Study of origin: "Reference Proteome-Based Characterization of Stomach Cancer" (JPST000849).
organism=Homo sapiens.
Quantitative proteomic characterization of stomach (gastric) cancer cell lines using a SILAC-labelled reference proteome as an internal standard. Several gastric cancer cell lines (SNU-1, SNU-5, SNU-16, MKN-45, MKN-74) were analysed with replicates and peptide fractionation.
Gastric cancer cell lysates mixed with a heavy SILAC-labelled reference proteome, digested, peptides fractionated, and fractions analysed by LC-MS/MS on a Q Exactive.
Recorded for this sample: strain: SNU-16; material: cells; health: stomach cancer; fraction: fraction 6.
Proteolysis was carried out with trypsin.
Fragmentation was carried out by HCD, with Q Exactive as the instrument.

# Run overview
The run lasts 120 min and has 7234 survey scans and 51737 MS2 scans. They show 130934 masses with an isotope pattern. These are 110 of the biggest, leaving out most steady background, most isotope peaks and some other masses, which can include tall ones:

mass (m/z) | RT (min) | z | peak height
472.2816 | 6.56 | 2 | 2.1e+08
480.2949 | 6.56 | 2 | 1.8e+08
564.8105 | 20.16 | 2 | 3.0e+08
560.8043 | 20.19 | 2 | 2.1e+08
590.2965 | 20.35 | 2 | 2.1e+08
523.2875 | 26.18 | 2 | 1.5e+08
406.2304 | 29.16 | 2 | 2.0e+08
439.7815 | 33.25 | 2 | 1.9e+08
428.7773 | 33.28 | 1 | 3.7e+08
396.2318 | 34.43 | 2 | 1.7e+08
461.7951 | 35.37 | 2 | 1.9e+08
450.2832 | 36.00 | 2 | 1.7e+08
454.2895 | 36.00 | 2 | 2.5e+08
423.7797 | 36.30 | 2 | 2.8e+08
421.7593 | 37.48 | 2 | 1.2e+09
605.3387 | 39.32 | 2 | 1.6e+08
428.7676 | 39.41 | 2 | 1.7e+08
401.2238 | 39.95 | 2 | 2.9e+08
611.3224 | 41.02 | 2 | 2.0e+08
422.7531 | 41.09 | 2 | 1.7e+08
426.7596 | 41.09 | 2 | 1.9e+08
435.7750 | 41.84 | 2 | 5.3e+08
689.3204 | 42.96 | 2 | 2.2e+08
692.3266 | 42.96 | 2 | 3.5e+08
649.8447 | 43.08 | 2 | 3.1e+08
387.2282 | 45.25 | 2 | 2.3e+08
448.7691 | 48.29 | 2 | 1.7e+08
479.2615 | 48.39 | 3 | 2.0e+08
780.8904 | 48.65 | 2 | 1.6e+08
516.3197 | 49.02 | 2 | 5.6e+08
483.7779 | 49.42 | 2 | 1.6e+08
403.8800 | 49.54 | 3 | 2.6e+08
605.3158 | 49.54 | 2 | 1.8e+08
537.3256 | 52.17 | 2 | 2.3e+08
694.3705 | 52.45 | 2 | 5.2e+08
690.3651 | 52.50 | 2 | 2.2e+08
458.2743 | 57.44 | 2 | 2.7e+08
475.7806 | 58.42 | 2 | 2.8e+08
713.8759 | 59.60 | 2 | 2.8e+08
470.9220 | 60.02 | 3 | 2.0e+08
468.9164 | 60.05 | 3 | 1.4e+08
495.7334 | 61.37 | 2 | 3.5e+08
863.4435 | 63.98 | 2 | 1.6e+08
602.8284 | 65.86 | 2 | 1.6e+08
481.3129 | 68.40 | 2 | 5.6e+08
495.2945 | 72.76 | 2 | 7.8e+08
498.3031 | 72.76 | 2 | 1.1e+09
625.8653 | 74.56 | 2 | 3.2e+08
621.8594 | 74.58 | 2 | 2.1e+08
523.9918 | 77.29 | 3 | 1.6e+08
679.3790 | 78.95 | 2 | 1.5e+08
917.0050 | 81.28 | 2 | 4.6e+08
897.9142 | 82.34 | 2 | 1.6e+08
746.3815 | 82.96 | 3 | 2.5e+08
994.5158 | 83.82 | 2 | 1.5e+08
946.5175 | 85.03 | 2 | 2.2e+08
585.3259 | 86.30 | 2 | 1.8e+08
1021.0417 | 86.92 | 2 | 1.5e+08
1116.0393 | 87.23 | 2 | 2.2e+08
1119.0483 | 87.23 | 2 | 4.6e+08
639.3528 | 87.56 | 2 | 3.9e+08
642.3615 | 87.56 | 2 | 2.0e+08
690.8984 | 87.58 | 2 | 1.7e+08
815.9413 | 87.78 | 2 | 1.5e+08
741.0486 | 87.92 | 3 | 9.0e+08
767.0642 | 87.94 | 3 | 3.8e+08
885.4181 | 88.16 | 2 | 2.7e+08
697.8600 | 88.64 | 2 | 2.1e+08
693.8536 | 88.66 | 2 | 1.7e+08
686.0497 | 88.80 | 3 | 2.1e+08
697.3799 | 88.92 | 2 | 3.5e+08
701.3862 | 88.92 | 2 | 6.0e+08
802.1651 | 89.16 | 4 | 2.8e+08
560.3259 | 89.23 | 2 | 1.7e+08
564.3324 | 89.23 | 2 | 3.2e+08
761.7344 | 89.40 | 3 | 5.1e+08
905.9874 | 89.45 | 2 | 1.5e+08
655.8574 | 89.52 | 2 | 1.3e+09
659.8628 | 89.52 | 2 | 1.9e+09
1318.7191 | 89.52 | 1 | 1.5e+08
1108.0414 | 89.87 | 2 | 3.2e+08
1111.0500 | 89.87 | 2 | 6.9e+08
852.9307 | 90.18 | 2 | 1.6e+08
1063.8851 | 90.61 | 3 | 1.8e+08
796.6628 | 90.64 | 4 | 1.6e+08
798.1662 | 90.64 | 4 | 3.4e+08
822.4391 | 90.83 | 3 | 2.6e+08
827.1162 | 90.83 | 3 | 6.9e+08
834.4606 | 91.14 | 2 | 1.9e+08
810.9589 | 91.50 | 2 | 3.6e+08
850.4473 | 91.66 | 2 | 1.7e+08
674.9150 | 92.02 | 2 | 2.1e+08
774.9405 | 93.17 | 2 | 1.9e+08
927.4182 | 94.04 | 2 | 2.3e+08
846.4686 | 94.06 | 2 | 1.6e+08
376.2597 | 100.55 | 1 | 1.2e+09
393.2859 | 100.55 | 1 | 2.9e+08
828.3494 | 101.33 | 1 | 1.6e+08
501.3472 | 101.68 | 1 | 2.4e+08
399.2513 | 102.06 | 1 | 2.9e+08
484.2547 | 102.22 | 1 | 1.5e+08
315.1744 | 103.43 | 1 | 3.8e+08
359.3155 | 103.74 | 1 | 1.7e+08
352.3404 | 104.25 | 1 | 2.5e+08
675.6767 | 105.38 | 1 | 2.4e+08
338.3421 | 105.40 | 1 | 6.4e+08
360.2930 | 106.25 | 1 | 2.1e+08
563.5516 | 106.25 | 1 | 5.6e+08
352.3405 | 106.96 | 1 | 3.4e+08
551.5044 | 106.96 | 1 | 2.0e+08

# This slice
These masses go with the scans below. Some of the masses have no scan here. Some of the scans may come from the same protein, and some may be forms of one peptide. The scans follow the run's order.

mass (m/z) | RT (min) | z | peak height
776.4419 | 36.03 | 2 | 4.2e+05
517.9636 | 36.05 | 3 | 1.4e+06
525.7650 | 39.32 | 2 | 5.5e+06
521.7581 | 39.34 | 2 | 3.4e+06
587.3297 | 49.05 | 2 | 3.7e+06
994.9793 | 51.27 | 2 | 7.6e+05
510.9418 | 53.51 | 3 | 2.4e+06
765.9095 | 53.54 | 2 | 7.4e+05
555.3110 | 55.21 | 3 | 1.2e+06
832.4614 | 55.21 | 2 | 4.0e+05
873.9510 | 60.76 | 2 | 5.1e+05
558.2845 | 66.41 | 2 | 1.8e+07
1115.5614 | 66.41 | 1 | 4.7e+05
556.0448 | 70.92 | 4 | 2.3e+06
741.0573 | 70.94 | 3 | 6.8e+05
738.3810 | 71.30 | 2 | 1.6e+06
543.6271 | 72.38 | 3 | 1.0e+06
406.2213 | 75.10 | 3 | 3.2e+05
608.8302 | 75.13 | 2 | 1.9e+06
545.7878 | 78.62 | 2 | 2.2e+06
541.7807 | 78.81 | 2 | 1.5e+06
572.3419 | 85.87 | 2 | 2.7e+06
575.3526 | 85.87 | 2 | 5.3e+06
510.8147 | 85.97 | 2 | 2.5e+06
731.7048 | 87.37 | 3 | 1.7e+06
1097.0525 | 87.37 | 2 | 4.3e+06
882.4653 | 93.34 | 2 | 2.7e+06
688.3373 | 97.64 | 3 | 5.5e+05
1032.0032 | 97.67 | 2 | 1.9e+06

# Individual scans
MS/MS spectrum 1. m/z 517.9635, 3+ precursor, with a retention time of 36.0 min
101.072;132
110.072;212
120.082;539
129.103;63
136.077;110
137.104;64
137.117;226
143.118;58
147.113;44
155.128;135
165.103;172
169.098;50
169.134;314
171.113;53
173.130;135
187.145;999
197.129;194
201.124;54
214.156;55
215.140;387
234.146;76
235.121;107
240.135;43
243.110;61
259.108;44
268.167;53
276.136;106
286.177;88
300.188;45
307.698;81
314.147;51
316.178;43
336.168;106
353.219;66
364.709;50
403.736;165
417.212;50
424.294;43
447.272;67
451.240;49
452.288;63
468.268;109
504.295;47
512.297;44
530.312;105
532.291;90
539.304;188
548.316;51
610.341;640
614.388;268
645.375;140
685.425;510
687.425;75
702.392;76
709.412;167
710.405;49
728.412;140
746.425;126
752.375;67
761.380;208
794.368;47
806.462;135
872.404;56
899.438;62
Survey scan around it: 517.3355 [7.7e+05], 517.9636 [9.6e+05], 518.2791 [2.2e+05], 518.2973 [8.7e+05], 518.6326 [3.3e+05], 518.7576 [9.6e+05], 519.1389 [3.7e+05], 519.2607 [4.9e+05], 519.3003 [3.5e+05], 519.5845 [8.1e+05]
Matches:
1) TPHPVLTPVAANQAK[+8.0142]	near certain, 99%
From: Nuclear pore complex protein Nup214 (NUP214, P35658)
Labelled peaks: 101.072 imm(Q); 110.072 imm(H); 137.117 y1-H2O; 155.128 y1; 171.113 a2; 268.167 int(PVA); 314.147 int(ANQ); 336.168 b3; 364.709 b7-H2O^2; 403.736 y8^2; 447.272 int(HPVL); 451.240 y4-NH3; 468.268 y4; 504.295 a5; 532.291 b5; 539.304 y5; 610.341 y6; 645.375 b6; 709.412 y7; 728.412 b7-H2O; 746.425 b7; 806.462 y8

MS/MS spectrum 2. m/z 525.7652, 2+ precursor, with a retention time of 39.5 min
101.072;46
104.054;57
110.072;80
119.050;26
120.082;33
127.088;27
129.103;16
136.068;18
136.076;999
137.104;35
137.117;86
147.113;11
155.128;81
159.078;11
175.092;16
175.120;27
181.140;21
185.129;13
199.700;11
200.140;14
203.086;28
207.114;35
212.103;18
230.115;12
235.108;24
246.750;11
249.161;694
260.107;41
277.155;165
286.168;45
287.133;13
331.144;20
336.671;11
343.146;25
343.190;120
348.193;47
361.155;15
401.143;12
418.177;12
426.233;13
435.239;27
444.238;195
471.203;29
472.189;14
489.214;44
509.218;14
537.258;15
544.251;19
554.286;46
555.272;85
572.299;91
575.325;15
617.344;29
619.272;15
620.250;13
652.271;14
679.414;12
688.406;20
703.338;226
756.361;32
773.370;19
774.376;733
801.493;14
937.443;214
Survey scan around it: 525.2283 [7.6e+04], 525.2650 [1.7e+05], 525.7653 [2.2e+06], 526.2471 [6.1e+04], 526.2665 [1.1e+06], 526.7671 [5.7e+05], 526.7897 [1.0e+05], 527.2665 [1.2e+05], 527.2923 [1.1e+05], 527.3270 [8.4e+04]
Matches:
1) LYAMQTGMK[+8.0142]	near certain, 99%
From: Vacuolar protein sorting-associated protein VTA1 homolog (VTA1, Q9NP79)
Labelled peaks: 101.072 imm(Q); 104.054 imm(M); 136.076 imm(Y); 137.117 y1-H2O; 155.128 y1; 159.078 int(TG); 175.092 int(AM-CO); 203.086 int(AM); 207.114 int(YA-CO); 212.103 int(QT-H2O); 230.115 int(QT); 235.108 int(YA); 249.161 a2; 260.107 int(MQ); 277.155 b2; 286.168 y2; 331.144 int(AMQ); 343.146 int(MQT-H2O); 343.190 y3; 348.193 b3; 361.155 int(MQT); 418.177 int(MQTG); 444.238 y4; 554.286 y5-H2O; 555.272 y5-NH3; 572.299 y5; 703.338 y6; 756.361 y7-H2O; 774.376 y7; 937.443 y8

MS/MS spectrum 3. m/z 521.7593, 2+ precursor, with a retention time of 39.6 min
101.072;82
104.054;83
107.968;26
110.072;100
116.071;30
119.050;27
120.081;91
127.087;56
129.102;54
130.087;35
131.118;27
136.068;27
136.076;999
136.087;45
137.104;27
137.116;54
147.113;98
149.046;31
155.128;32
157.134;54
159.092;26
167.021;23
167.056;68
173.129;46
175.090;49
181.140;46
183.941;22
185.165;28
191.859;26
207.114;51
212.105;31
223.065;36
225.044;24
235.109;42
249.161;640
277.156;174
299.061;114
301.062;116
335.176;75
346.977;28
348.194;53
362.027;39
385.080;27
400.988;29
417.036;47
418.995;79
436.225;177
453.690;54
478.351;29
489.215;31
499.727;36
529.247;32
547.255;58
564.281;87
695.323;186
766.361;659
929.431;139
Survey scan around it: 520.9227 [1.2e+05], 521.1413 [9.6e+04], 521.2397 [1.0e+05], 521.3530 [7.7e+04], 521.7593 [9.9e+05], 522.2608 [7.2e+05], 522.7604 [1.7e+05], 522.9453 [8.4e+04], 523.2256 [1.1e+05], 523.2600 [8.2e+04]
Against scan 2, this peptide measures about 8.01 Da lighter. The peaks in common include scan 2's b2 and b3. Shifted by that mass: scan 2's y1 to 147.113, y3 to 335.176, y4 to 436.225, y5 to 564.281, y6 to 695.323.
Matches:
1) LYAMQTGMK	near certain, 99%
From: Vacuolar protein sorting-associated protein VTA1 homolog (VTA1, Q9NP79)
Labelled peaks: 101.072 imm(Q); 104.054 imm(M); 129.102 y1-H2O; 130.087 y1-NH3; 136.076 imm(Y); 147.113 y1; 207.114 int(YA-CO); 235.109 int(YA); 249.161 a2; 277.156 b2; 335.176 y3; 348.194 b3; 436.225 y4; 547.255 y5-NH3; 564.281 y5; 695.323 y6; 766.361 y7; 929.431 y8

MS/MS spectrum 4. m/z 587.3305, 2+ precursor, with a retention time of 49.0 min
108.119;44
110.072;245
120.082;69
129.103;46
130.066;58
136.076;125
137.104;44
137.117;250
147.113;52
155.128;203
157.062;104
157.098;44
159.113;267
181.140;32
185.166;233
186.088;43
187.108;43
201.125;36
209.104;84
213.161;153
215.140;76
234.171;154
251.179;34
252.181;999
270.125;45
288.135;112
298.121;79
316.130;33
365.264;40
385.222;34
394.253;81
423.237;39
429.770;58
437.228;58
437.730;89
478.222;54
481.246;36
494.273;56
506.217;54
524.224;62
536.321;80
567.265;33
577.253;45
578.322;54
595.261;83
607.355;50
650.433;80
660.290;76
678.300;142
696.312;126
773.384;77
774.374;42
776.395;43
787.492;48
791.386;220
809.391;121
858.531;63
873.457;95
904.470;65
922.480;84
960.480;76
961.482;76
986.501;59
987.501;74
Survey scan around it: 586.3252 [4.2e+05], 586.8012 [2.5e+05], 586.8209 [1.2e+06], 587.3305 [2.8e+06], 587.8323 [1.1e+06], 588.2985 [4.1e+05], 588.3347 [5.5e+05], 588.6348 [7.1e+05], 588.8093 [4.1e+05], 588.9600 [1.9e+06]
Matches:
1) EWAHATIIPK[+8.0142]	near certain, 99%
From: Serine/threonine-protein phosphatase 2A 65 kDa regulatory subunit A alpha isoform (PPP2R1A, P30153)
Labelled peaks: 110.072 imm(H); 137.117 y1-H2O; 155.128 y1; 209.104 int(AH); 215.140 int(TI); 234.171 y2-H2O; 252.181 y2; 288.135 a2; 298.121 b2-H2O; 316.130 b2; 365.264 y3; 394.253 y7^2; 423.237 int(HATI); 429.770 y8^2; 506.217 b4-H2O; 524.224 b4; 567.265 a5; 577.253 b5-H2O; 578.322 precursor-H2O^2; 595.261 b5; 650.433 y6; 678.300 b6-H2O; 696.312 b6; 787.492 y7; 791.386 b7-H2O; 809.391 b7; 858.531 y8; 904.470 b8-H2O; 922.480 b8

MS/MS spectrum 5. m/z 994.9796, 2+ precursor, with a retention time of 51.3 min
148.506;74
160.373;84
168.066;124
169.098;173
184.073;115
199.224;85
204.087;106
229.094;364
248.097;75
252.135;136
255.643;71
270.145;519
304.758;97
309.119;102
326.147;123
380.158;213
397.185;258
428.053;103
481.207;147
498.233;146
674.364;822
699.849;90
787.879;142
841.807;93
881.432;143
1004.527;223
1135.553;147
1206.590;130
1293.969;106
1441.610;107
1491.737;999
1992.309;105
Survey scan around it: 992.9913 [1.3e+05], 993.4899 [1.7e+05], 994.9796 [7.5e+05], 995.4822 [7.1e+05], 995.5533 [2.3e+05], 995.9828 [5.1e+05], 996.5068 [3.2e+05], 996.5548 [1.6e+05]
Matches:
1) NNPATPSTAMGSSVPYSTAK[+8.0142]	very likely, 90%
From: Nuclear pore complex protein Nup214 (NUP214, P35658)
Labelled peaks: 169.098 int(PA); 229.094 b2; 252.135 int(PAT-H2O); 270.145 int(PAT); 309.119 b3-NH3; 326.147 b3; 380.158 b4-NH3; 397.185 b4; 481.207 b5-NH3; 498.233 b5; 674.364 y6; 787.879 y16-H2O^2; 1004.527 y10; 1135.553 y11; 1206.590 y12; 1491.737 y15

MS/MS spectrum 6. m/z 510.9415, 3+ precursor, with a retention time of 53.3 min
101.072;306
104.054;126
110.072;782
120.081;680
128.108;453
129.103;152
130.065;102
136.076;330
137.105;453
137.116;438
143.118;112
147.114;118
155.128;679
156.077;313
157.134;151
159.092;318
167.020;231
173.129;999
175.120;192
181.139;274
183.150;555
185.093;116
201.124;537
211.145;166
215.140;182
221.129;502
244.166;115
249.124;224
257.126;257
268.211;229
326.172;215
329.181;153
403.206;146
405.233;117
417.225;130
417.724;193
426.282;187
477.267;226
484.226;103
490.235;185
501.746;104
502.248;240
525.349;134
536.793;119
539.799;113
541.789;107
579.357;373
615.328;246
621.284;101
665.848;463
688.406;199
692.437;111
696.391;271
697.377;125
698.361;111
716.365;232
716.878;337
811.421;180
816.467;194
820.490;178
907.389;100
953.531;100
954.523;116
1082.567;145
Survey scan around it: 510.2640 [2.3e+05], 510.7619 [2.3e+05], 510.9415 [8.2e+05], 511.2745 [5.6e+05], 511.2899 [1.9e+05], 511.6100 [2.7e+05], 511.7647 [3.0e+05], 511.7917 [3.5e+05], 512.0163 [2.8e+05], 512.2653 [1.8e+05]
Matches:
1) VTTFEHQYVSAIK[+8.0142]	near certain, 99%
From: Guanine nucleotide-binding protein subunit alpha-11 (GNA11, P29992)
Labelled peaks: 101.072 imm(Q); 110.072 imm(H); 120.081 imm(F); 136.076 imm(Y); 137.116 y1-H2O; 155.128 y1; 173.129 a2; 201.124 b2; 221.129 int(TF-CO); 249.124 int(TF); 268.211 y2; 426.282 y4; 477.267 y8^2; 525.349 y5; 541.789 y9^2; 615.328 y10^2; 665.848 y11^2; 688.406 y6; 716.365 y12^2; 816.467 y7; 953.531 y8; 1082.567 y9

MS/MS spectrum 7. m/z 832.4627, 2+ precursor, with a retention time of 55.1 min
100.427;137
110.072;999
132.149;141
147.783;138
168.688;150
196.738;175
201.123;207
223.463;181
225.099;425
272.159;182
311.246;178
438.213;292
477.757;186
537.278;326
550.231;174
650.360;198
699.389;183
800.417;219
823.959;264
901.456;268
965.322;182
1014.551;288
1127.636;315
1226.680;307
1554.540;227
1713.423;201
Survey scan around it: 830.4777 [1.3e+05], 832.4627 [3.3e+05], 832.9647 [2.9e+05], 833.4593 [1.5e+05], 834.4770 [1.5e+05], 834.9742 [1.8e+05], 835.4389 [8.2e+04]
Matches:
1) HSNVVILTTSNITEK[+8.0142]	near certain, 99%
From: Pachytene checkpoint protein 2 homolog (TRIP13, Q15645)
Labelled peaks: 110.072 imm(H); 225.099 b2; 438.213 b4; 537.278 b5; 650.360 b6; 699.389 y6; 800.417 y7; 823.959 precursor-NH3^2; 901.456 y8; 1014.551 y9; 1127.636 y10

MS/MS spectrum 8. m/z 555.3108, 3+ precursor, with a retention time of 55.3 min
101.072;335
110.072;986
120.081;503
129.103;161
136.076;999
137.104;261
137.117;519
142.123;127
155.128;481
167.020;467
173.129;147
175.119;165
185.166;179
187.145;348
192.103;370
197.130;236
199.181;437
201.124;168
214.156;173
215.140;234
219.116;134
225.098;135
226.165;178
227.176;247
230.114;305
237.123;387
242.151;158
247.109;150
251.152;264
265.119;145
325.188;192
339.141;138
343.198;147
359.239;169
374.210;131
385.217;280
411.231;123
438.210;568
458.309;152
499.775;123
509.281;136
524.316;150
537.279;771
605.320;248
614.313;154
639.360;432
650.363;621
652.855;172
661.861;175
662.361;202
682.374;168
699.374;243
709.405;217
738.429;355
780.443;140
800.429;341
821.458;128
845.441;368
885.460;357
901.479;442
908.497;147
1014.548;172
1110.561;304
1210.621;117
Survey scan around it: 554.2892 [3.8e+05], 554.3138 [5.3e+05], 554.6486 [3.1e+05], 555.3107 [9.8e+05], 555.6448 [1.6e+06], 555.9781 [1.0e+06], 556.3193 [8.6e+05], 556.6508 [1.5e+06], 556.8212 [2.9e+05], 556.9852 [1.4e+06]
The same neutral mass as scan 7, in a different charge state and at about the same time. The peaks in common include scan 7's b2, b4, b5, b6, y6, y7 and y9.
Matches:
1) HSNVVILTTSNITEK[+8.0142]	near certain, 99%
From: Pachytene checkpoint protein 2 homolog (TRIP13, Q15645)
Labelled peaks: 110.072 imm(H); 137.117 y1-H2O; 155.128 y1; 225.098 b2; 339.141 b3; 385.217 y3; 438.210 b4; 509.281 a5; 537.279 b5; 650.363 b6; 682.374 b13-NH3^2; 699.374 y6; 800.429 y7; 901.479 y8; 1014.548 y9

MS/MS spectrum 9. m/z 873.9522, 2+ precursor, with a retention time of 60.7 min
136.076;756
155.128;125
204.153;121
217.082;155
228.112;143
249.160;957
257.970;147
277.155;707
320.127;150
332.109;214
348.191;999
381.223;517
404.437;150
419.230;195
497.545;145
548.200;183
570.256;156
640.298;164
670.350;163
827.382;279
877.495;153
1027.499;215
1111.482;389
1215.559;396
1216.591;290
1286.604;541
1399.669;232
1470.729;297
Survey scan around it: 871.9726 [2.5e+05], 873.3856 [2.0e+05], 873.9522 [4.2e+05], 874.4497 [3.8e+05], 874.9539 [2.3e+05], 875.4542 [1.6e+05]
Matches:
1) YIAIASTTVETTDPEK[+8.0142]	near certain, 99%
From: Rab GDP dissociation inhibitor alpha (GDI1, P31150)
Labelled peaks: 136.076 imm(Y); 155.128 y1; 217.082 int(TD); 249.160 a2; 277.155 b2; 348.191 b3; 381.223 y3; 827.382 y7; 1027.499 y9; 1215.559 y11; 1286.604 y12; 1470.729 y14

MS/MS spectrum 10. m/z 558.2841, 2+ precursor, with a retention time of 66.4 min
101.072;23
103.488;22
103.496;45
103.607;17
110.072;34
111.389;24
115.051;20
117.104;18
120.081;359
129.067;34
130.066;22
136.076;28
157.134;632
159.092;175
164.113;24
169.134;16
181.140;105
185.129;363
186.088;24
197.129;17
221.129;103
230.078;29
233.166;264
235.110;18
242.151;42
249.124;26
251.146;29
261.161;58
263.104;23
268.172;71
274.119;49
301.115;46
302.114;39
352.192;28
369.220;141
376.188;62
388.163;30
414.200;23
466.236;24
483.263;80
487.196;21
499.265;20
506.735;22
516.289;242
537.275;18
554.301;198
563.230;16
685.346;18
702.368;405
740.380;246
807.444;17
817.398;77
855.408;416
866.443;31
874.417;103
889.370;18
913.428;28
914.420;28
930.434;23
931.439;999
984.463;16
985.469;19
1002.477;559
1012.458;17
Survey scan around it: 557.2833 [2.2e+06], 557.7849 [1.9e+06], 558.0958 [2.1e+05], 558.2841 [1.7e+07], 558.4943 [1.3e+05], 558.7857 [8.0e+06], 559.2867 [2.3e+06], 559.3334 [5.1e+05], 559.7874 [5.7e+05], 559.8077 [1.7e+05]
Matches:
1) LAGGDWFTSR[+6.0201]	near certain, 99%
From: Serine/threonine-protein phosphatase 2A 65 kDa regulatory subunit A alpha isoform (PPP2R1A, P30153)
Labelled peaks: 101.072 int(AG-CO); 115.051 int(GG); 120.081 imm(F); 129.067 int(AG); 157.134 a2; 159.092 imm(W); 164.113 y1-NH3; 181.140 y1; 185.129 b2; 186.088 int(AGG); 221.129 int(FT-CO); 230.078 int(GGD); 242.151 b3; 249.124 int(FT); 251.146 y2-NH3; 268.172 y2; 274.119 int(DW-CO); 301.115 int(AGGD); 302.114 int(DW); 352.192 y3-NH3; 369.220 y3; 414.200 b5; 499.265 y4-NH3; 516.289 y4; 685.346 y5-NH3; 702.368 y5; 817.398 y6; 874.417 y7; 913.428 y8-H2O; 914.420 y8-NH3; 931.439 y8; 984.463 y9-H2O; 985.469 y9-H2O+i; 1002.477 y9

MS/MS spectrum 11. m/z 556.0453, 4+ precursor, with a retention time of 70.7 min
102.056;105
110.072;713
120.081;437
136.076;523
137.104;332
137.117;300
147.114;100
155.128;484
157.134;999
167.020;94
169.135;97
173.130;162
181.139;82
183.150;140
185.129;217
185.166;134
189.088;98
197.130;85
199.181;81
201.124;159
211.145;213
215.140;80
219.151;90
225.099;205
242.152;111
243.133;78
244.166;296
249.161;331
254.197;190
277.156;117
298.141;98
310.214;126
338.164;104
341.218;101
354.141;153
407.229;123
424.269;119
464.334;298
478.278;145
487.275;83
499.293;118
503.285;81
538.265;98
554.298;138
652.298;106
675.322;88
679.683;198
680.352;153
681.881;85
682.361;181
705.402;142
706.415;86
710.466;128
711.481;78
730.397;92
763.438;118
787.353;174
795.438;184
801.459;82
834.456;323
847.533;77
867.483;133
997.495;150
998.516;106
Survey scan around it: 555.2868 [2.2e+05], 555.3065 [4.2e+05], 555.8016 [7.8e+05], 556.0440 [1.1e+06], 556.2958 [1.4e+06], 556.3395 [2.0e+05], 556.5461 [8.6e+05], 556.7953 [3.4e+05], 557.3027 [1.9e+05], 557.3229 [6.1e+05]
Matches:
1) AISHEHSPSDLEAHFVPLVK[+8.0142]	near certain, 99%
From: Serine/threonine-protein phosphatase 2A 65 kDa regulatory subunit A alpha isoform (PPP2R1A, P30153)
Labelled peaks: 102.056 imm(E); 110.072 imm(H); 120.081 imm(F); 137.117 y1-H2O; 155.128 y1; 157.134 a2; 169.135 int(VP-CO); 173.130 int(IS-CO); 183.150 int(PL-CO); 185.129 b2; 197.130 int(VP); 201.124 int(IS); 211.145 int(PL); 215.140 int(LE-CO); 225.099 int(SH); 243.133 int(LE); 244.166 a3; 254.197 y2; 310.214 int(VPL); 338.164 b6^2; 354.141 int(SHE); 424.269 y7^2; 464.334 y4; 487.275 y13^3; 538.265 b5; 652.298 b12^2; 675.322 b6; 679.683 y18^3; 681.881 y12^2; 710.466 y6; 847.533 y7

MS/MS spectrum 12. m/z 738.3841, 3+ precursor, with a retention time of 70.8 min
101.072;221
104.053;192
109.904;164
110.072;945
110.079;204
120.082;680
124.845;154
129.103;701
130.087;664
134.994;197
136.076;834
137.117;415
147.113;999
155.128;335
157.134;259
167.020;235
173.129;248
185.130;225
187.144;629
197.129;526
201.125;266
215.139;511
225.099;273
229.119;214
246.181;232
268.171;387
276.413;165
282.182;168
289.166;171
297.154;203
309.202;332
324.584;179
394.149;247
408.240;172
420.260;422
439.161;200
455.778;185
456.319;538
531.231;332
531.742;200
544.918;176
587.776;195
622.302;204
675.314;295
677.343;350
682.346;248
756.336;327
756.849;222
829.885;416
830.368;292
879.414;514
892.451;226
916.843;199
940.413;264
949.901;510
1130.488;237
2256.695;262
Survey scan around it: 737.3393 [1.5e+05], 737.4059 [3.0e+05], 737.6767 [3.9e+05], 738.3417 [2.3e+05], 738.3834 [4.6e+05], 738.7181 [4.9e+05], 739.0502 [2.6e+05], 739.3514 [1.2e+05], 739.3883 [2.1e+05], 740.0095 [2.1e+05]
Against scan 11, this peptide measures about 8.02 Da lighter. The peaks in common include that scan's b2 and b6. Shifted by that mass, divided by the ion's charge: scan 11's y2 to 246.181, y4 to 456.319, y7^2 to 420.260.
Matches:
1) AISHEHSPSDLEAHFVPLVK	near certain, 99%
From: Serine/threonine-protein phosphatase 2A 65 kDa regulatory subunit A alpha isoform (PPP2R1A, P30153)
Labelled peaks: 110.072 imm(H); 120.082 imm(F); 129.103 y1-H2O; 130.087 y1-NH3; 147.113 y1; 157.134 a2; 185.130 b2; 246.181 y2; 420.260 y7^2; 455.778 y8^2; 456.319 y4; 531.231 b10^2; 587.776 b11^2; 675.314 b6; 756.336 b14^2; 829.885 b15^2; 879.414 b16^2

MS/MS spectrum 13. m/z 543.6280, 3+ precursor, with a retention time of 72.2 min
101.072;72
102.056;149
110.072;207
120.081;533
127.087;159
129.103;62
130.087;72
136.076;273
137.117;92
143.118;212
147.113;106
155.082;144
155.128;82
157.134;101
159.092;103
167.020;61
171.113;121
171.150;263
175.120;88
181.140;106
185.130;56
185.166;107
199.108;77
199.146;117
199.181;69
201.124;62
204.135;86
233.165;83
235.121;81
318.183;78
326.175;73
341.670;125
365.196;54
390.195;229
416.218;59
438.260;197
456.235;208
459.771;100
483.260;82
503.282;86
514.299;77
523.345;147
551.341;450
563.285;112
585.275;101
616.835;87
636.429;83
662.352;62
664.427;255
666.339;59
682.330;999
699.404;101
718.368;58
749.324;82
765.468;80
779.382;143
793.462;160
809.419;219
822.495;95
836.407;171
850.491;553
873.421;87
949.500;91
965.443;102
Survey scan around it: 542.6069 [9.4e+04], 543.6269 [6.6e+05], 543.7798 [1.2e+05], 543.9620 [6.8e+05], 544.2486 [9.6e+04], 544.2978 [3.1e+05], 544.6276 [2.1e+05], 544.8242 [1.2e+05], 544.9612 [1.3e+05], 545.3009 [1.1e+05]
Matches:
1) R[+6.0201]FQLLEGPPESMGR[+6.0201]	near certain, 99%
From: Rab GDP dissociation inhibitor alpha (GDI1, P31150)
Labelled peaks: 101.072 imm(Q); 102.056 imm(E); 120.081 imm(F); 127.087 int(GP-CO); 155.082 int(GP); 181.140 y1; 341.670 y6^2; 390.195 y7^2; 438.260 b3; 456.235 y4; 523.345 a4; 551.341 b4; 585.275 y5; 636.429 a5; 664.427 b5; 682.330 y6; 779.382 y7; 793.462 b6; 822.495 a7; 836.407 y8; 850.491 b7; 965.443 y9

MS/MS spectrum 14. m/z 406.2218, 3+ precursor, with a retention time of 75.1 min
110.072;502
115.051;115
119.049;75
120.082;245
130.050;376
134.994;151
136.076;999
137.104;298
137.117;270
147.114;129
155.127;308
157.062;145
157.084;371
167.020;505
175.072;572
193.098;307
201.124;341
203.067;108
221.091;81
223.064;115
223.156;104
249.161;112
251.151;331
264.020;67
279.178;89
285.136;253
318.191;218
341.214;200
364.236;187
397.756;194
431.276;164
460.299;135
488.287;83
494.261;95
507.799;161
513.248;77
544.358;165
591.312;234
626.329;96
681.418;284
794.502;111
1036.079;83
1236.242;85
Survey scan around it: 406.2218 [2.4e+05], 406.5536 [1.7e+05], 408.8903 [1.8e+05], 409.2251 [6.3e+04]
Matches:
1) DSGYLHLLYK[+8.0142]	near certain, 99%
From: Nuclear pore complex protein Nup214 (NUP214, P35658)
Labelled peaks: 110.072 imm(H); 136.076 imm(Y); 137.117 y1-H2O; 155.127 y1; 175.072 a2; 193.098 int(GY-CO); 203.067 b2; 221.091 int(GY); 223.156 int(LH-CO); 251.151 int(LH); 318.191 y2; 341.214 y5^2; 364.236 int(LHL); 397.756 y6^2; 431.276 y3; 507.799 y8^2; 544.358 y4; 681.418 y5; 794.502 y6

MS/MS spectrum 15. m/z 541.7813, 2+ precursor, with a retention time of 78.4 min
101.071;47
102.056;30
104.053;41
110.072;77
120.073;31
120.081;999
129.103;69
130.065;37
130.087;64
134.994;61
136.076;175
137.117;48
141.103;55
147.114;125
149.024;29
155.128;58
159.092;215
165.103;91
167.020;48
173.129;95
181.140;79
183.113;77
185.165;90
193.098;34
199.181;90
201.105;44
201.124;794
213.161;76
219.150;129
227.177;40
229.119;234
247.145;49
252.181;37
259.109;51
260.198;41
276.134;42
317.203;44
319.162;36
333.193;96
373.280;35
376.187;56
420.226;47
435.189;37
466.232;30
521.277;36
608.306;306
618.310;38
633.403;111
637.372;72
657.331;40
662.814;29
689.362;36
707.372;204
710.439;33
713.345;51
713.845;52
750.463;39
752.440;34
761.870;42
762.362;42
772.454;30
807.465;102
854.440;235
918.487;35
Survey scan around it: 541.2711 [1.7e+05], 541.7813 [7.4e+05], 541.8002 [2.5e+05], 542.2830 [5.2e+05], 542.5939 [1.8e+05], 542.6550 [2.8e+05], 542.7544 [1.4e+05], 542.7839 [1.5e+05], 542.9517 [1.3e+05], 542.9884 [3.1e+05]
Matches:
1) DLFVSTSWK	near certain, 99%
From: Ferroptosis suppressor protein 1 (AIFM2, Q9BRQ8)
Labelled peaks: 120.081 imm(F); 129.103 y1-H2O; 130.087 y1-NH3; 147.114 y1; 159.092 imm(W); 201.124 a2; 219.150 int(FV-CO); 229.119 b2; 247.145 int(FV); 333.193 y2; 376.187 b3; 420.226 y3; 521.277 y4; 608.306 y5; 689.362 y6-H2O; 707.372 y6; 854.440 y7

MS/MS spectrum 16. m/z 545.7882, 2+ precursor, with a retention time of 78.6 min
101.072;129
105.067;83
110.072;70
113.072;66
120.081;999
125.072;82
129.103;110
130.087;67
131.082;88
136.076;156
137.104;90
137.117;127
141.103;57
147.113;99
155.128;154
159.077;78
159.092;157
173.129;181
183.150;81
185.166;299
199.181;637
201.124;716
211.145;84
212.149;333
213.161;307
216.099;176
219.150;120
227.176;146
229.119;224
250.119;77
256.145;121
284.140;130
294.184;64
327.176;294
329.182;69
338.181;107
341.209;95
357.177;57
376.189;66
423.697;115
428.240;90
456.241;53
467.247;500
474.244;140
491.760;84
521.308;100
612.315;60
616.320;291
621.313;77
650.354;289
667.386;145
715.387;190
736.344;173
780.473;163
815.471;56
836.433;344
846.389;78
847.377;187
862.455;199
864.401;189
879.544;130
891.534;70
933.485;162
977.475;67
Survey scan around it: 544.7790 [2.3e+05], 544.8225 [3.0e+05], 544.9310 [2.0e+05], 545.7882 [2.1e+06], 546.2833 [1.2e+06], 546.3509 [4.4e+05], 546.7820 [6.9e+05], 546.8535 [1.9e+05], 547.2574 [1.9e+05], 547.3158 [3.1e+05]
Relative to scan 15, the neutral mass is about 8.01 Da heavier. Recurring here: scan 15's b2 and b3. Shifted by that mass: that scan's y1 to 155.128, y2 to 341.209, y3 to 428.240, y5 to 616.320, y6 to 715.387.
Matches:
1) DLFVSTSWK[+8.0142]	near certain, 99%
From: Ferroptosis suppressor protein 1 (AIFM2, Q9BRQ8)
Labelled peaks: 120.081 imm(F); 137.117 y1-H2O; 155.128 y1; 159.092 imm(W); 201.124 a2; 229.119 b2; 256.145 y4-H2O^2; 341.209 y2; 376.189 b3; 428.240 y3; 616.320 y5; 715.387 y6; 862.455 y7

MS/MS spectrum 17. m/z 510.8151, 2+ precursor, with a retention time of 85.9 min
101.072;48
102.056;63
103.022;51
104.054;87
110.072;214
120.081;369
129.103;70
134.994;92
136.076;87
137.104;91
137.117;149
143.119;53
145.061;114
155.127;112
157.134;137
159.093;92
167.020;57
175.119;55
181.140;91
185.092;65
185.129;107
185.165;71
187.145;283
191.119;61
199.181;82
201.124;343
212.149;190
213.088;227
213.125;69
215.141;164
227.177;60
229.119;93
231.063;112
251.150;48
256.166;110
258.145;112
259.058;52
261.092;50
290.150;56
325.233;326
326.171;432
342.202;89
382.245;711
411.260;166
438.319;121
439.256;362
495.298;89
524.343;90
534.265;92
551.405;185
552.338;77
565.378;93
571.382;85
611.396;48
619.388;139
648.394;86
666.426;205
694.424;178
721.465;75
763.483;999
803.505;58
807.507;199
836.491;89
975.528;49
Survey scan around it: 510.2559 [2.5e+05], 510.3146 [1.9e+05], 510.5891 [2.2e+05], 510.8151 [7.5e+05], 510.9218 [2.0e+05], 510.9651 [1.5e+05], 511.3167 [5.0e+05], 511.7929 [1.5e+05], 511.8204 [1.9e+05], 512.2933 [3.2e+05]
Matches:
1) SGLPDLILGK[+8.0142]	near certain, 99%
From: Epidermal growth factor receptor substrate 15 (EPS15, P42566)
Labelled peaks: 137.117 y1-H2O; 145.061 b2; 155.127 y1; 212.149 y2; 258.145 b3; 325.233 y3; 326.171 int(LPD); 342.202 int(DLI); 382.245 y7^2; 438.319 y4; 439.256 int(LPDL); 551.405 y5; 552.338 int(PDLIL); 666.426 y6; 763.483 y7

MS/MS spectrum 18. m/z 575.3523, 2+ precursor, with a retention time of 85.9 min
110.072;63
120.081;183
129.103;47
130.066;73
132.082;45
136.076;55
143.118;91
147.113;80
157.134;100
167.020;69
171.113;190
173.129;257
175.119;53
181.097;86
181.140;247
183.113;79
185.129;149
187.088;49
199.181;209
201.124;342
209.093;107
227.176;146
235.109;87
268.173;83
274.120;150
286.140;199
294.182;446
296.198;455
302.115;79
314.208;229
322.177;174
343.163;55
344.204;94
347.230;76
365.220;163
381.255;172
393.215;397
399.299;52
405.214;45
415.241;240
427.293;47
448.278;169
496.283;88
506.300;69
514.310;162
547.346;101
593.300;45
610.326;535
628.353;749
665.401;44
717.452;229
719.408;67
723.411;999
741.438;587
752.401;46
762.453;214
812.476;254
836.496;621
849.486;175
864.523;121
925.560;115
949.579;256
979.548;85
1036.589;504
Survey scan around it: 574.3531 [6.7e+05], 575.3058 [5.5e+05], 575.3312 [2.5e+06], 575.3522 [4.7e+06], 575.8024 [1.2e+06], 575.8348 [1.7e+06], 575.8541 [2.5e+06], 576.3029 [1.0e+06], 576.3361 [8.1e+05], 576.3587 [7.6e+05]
Matches:
1) LSLLLNDISR[+6.0201]	near certain, 99%
From: Pachytene checkpoint protein 2 homolog (TRIP13, Q15645)
Labelled peaks: 173.129 a2; 181.140 y1; 183.113 b2-H2O; 201.124 b2; 268.173 y2; 296.198 b3-H2O; 314.208 b3; 343.163 int(LND); 381.255 y3; 399.299 a4; 427.293 b4; 496.283 y4; 593.300 y5-NH3; 610.326 y5; 723.411 y6; 836.496 y7; 864.523 b8-H2O; 949.579 y8

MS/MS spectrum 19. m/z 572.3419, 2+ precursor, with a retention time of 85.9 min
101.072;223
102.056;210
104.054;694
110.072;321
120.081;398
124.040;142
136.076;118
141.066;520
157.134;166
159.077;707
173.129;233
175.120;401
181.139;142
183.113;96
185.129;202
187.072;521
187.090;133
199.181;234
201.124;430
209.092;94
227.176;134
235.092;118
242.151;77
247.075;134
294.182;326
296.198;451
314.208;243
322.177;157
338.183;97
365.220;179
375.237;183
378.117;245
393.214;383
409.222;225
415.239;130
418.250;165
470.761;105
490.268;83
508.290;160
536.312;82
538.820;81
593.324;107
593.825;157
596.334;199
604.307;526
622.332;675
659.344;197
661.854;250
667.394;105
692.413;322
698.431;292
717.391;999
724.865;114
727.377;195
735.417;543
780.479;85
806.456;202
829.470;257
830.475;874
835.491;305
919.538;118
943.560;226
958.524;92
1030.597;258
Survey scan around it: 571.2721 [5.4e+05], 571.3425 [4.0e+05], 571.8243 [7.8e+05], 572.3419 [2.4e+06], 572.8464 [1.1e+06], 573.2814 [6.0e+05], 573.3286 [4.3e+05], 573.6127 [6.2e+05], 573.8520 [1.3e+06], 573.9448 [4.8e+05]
Relative to scan 18, this peptide measures about 6.02 Da lighter. Recurring here: that scan's b2 and b3. Moved by the same mass: scan 18's y1 to 175.120, y3 to 375.237, y4 to 490.268, y5 to 604.307, y6 to 717.391.
Matches:
1) LSLLLNDISR	near certain, 99%
From: Pachytene checkpoint protein 2 homolog (TRIP13, Q15645)
Labelled peaks: 173.129 a2; 175.120 y1; 183.113 b2-H2O; 201.124 b2; 296.198 b3-H2O; 314.208 b3; 375.237 y3; 490.268 y4; 604.307 y5; 717.391 y6; 830.475 y7; 943.560 y8; 1030.597 y9

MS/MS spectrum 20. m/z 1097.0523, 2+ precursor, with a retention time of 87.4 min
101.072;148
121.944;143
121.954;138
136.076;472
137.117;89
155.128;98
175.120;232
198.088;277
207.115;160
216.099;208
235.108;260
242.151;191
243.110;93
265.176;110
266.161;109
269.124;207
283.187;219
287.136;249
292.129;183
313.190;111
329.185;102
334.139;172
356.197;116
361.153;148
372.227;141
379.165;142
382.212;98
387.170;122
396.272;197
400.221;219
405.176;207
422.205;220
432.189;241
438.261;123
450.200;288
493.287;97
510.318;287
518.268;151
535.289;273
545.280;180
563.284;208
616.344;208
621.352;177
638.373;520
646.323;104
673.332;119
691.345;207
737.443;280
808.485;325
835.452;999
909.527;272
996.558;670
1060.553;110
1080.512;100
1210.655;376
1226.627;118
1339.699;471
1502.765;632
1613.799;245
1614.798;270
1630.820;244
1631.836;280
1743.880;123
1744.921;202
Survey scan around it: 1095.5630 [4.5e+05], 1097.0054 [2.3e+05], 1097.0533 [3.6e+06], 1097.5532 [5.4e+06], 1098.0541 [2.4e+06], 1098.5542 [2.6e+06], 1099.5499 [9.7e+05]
Matches:
1) YAGSALQYEDVSTAVQNLQK[+8.0142]	near certain, 99%
From: Vacuolar protein sorting-associated protein VTA1 homolog (VTA1, Q9NP79)
Labelled peaks: 101.072 imm(Q); 136.076 imm(Y); 137.117 y1-H2O; 155.128 y1; 198.088 int(AGS-H2O); 207.115 a2; 216.099 int(AGS); 235.108 b2; 242.151 int(LQ); 243.110 int(QN); 265.176 y2-H2O; 266.161 y2-NH3; 283.187 y2; 287.136 int(AGSA); 292.129 b3; 313.190 int(ALQ); 329.185 int(GSAL); 356.197 int(QNL); 361.153 b4-H2O; 379.165 b4; 396.272 y3; 400.221 int(SALQ); 422.205 a5; 432.189 b5-H2O; 450.200 b5; 493.287 y4-NH3; 510.318 y4; 535.289 a6; 545.280 b6-H2O; 563.284 b6; 621.352 y5-NH3; 638.373 y5; 673.332 b7-H2O; 691.345 b7; 737.443 y6; 808.485 y7; 909.527 y8; 996.558 y9; 1210.655 y11; 1339.699 y12; 1502.765 y13; 1613.799 y14-NH3; 1614.798 y14-NH3+i; 1630.820 y14; 1631.836 y14+i

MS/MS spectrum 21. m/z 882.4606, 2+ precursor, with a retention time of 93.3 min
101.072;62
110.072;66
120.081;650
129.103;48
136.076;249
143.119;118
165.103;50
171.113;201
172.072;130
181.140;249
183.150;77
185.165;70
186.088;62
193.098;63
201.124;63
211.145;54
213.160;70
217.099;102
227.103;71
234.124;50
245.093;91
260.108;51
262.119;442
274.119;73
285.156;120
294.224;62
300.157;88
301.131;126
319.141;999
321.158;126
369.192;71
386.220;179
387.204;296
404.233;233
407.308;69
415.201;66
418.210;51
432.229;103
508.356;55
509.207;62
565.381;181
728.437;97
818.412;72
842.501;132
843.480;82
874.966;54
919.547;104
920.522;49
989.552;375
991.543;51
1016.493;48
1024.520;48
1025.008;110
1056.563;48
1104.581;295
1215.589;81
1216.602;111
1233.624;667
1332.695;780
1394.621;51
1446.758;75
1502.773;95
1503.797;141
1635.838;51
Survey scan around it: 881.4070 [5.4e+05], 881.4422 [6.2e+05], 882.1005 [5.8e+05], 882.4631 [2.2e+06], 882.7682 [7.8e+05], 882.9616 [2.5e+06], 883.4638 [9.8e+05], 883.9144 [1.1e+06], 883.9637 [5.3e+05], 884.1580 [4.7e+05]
Matches:
1) FNGIVEDFNYGTLLR[+6.0201]	near certain, 99%
From: Protein PBDC1 (PBDC1, Q9BVG4)
Labelled peaks: 120.081 imm(F); 136.076 imm(Y); 143.119 int(GI-CO); 171.113 int(GI); 172.072 int(NG); 181.140 y1; 185.165 int(IV-CO); 213.160 int(IV); 234.124 a2; 245.093 b2-NH3; 262.119 b2; 285.156 int(NGI); 294.224 y2; 301.131 b3-H2O; 319.141 b3; 404.233 a4; 407.308 y3; 415.201 b4-NH3; 432.229 b4; 508.356 y4; 565.381 y5; 728.437 y6; 989.552 y8; 1104.581 y9; 1216.602 y10-NH3; 1233.624 y10; 1332.695 y11

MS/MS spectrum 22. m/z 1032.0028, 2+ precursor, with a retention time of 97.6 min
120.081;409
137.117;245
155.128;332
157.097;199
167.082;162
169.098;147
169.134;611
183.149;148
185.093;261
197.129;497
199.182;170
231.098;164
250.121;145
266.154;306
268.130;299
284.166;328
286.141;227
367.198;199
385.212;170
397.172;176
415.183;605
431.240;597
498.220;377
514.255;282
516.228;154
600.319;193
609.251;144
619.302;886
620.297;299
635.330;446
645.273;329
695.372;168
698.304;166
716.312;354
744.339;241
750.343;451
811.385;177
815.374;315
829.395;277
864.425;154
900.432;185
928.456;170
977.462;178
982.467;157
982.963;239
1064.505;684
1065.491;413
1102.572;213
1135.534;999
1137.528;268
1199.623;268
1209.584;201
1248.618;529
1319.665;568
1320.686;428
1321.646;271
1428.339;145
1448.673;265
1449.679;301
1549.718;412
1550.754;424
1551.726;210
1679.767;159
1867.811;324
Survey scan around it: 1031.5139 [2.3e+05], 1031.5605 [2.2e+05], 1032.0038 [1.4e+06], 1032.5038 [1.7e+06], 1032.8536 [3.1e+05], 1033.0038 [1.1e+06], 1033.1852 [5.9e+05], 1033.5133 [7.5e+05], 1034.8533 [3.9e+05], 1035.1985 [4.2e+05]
Matches:
1) VPSTETEALASNLMGMFEK[+8.0142]	near certain, 99%
From: Rab GDP dissociation inhibitor alpha (GDI1, P31150)
Labelled peaks: 120.081 imm(F); 137.117 y1-H2O; 155.128 y1; 157.097 int(PS-CO); 167.082 int(PS-H2O); 169.134 a2; 185.093 int(PS); 197.129 b2; 231.098 int(TE); 266.154 b3-H2O; 268.130 int(PST-H2O); 284.166 b3; 286.141 int(PST); 367.198 b4-H2O; 385.212 b4; 415.183 int(PSTE); 431.240 y3; 514.255 b5; 516.228 int(PSTET); 619.302 y5; 645.273 int(PSTETE); 744.339 b7; 750.343 y6; 815.374 b8; 928.456 b9; 977.462 y8; 982.467 y18^2; 982.963 y18^2+i; 1064.505 y9; 1135.534 y10; 1248.618 y11; 1319.665 y12; 1448.673 y13; 1449.679 y13+i; 1549.718 y14

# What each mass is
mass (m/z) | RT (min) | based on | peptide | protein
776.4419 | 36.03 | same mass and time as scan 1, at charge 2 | TPHPVLTPVAANQAK[+8.0142] | NUP214
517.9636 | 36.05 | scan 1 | TPHPVLTPVAANQAK[+8.0142] | NUP214
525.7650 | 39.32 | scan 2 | LYAMQTGMK[+8.0142] | VTA1
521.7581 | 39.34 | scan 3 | LYAMQTGMK | VTA1
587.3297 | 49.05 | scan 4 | EWAHATIIPK[+8.0142] | PPP2R1A
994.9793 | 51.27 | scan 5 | NNPATPSTAMGSSVPYSTAK[+8.0142] | NUP214
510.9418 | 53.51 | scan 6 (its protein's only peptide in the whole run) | VTTFEHQYVSAIK[+8.0142] | GNA11 (rests on one peptide)
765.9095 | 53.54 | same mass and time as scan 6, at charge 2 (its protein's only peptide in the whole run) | VTTFEHQYVSAIK[+8.0142] | GNA11 (rests on one peptide)
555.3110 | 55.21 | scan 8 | HSNVVILTTSNITEK[+8.0142] | TRIP13
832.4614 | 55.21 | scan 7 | HSNVVILTTSNITEK[+8.0142] | TRIP13
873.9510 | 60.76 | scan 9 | YIAIASTTVETTDPEK[+8.0142] | GDI1
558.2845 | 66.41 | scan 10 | LAGGDWFTSR[+6.0201] | PPP2R1A
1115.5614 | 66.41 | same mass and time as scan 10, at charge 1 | LAGGDWFTSR[+6.0201] | PPP2R1A
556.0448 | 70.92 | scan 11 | AISHEHSPSDLEAHFVPLVK[+8.0142] | PPP2R1A
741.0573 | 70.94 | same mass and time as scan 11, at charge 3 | AISHEHSPSDLEAHFVPLVK[+8.0142] | PPP2R1A
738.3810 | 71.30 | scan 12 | AISHEHSPSDLEAHFVPLVK | PPP2R1A
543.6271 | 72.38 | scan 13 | R[+6.0201]FQLLEGPPESMGR[+6.0201] | GDI1
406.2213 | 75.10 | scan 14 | DSGYLHLLYK[+8.0142] | NUP214
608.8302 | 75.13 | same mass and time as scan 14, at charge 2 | DSGYLHLLYK[+8.0142] | NUP214
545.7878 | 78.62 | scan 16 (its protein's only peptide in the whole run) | DLFVSTSWK[+8.0142] | AIFM2 (rests on one peptide)
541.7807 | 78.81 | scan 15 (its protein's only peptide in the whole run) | DLFVSTSWK | AIFM2 (rests on one peptide)
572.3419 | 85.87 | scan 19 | LSLLLNDISR | TRIP13
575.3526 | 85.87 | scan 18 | LSLLLNDISR[+6.0201] | TRIP13
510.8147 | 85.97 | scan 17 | SGLPDLILGK[+8.0142] | EPS15
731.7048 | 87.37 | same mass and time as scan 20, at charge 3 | YAGSALQYEDVSTAVQNLQK[+8.0142] | VTA1
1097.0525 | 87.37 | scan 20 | YAGSALQYEDVSTAVQNLQK[+8.0142] | VTA1
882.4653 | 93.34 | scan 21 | FNGIVEDFNYGTLLR[+6.0201] | PBDC1
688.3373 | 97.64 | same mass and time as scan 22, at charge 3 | VPSTETEALASNLMGMFEK[+8.0142] | GDI1
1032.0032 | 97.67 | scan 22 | VPSTETEALASNLMGMFEK[+8.0142] | GDI1

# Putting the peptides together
- Scans 1, 5 and 14: 3 peptides of Nuclear pore complex protein Nup214 (NUP214, P35658). These scans cover residues 791-800 and 1130-1164 of its 2090 residues.
- Scans 2, 3 and 20: 2 peptides of Vacuolar protein sorting-associated protein VTA1 homolog (VTA1, Q9NP79). These scans cover residues 40-48 and 278-297 of its 307 residues.
- Scans 4, 10, 11 and 12: 3 peptides of Serine/threonine-protein phosphatase 2A 65 kDa regulatory subunit A alpha isoform (PPP2R1A, P30153). These scans cover residues 114-133, 135-144 and 476-485 of its 589 residues.
- Scans 7, 8, 18 and 19: 2 peptides of Pachytene checkpoint protein 2 homolog (TRIP13, Q15645). These scans cover residues 290-304 and 369-378 of its 432 residues.
- Scans 9, 13 and 22: 3 peptides of Rab GDP dissociation inhibitor alpha (GDI1, P31150). These scans cover residues 55-68, 119-137 and 349-364 of its 447 residues.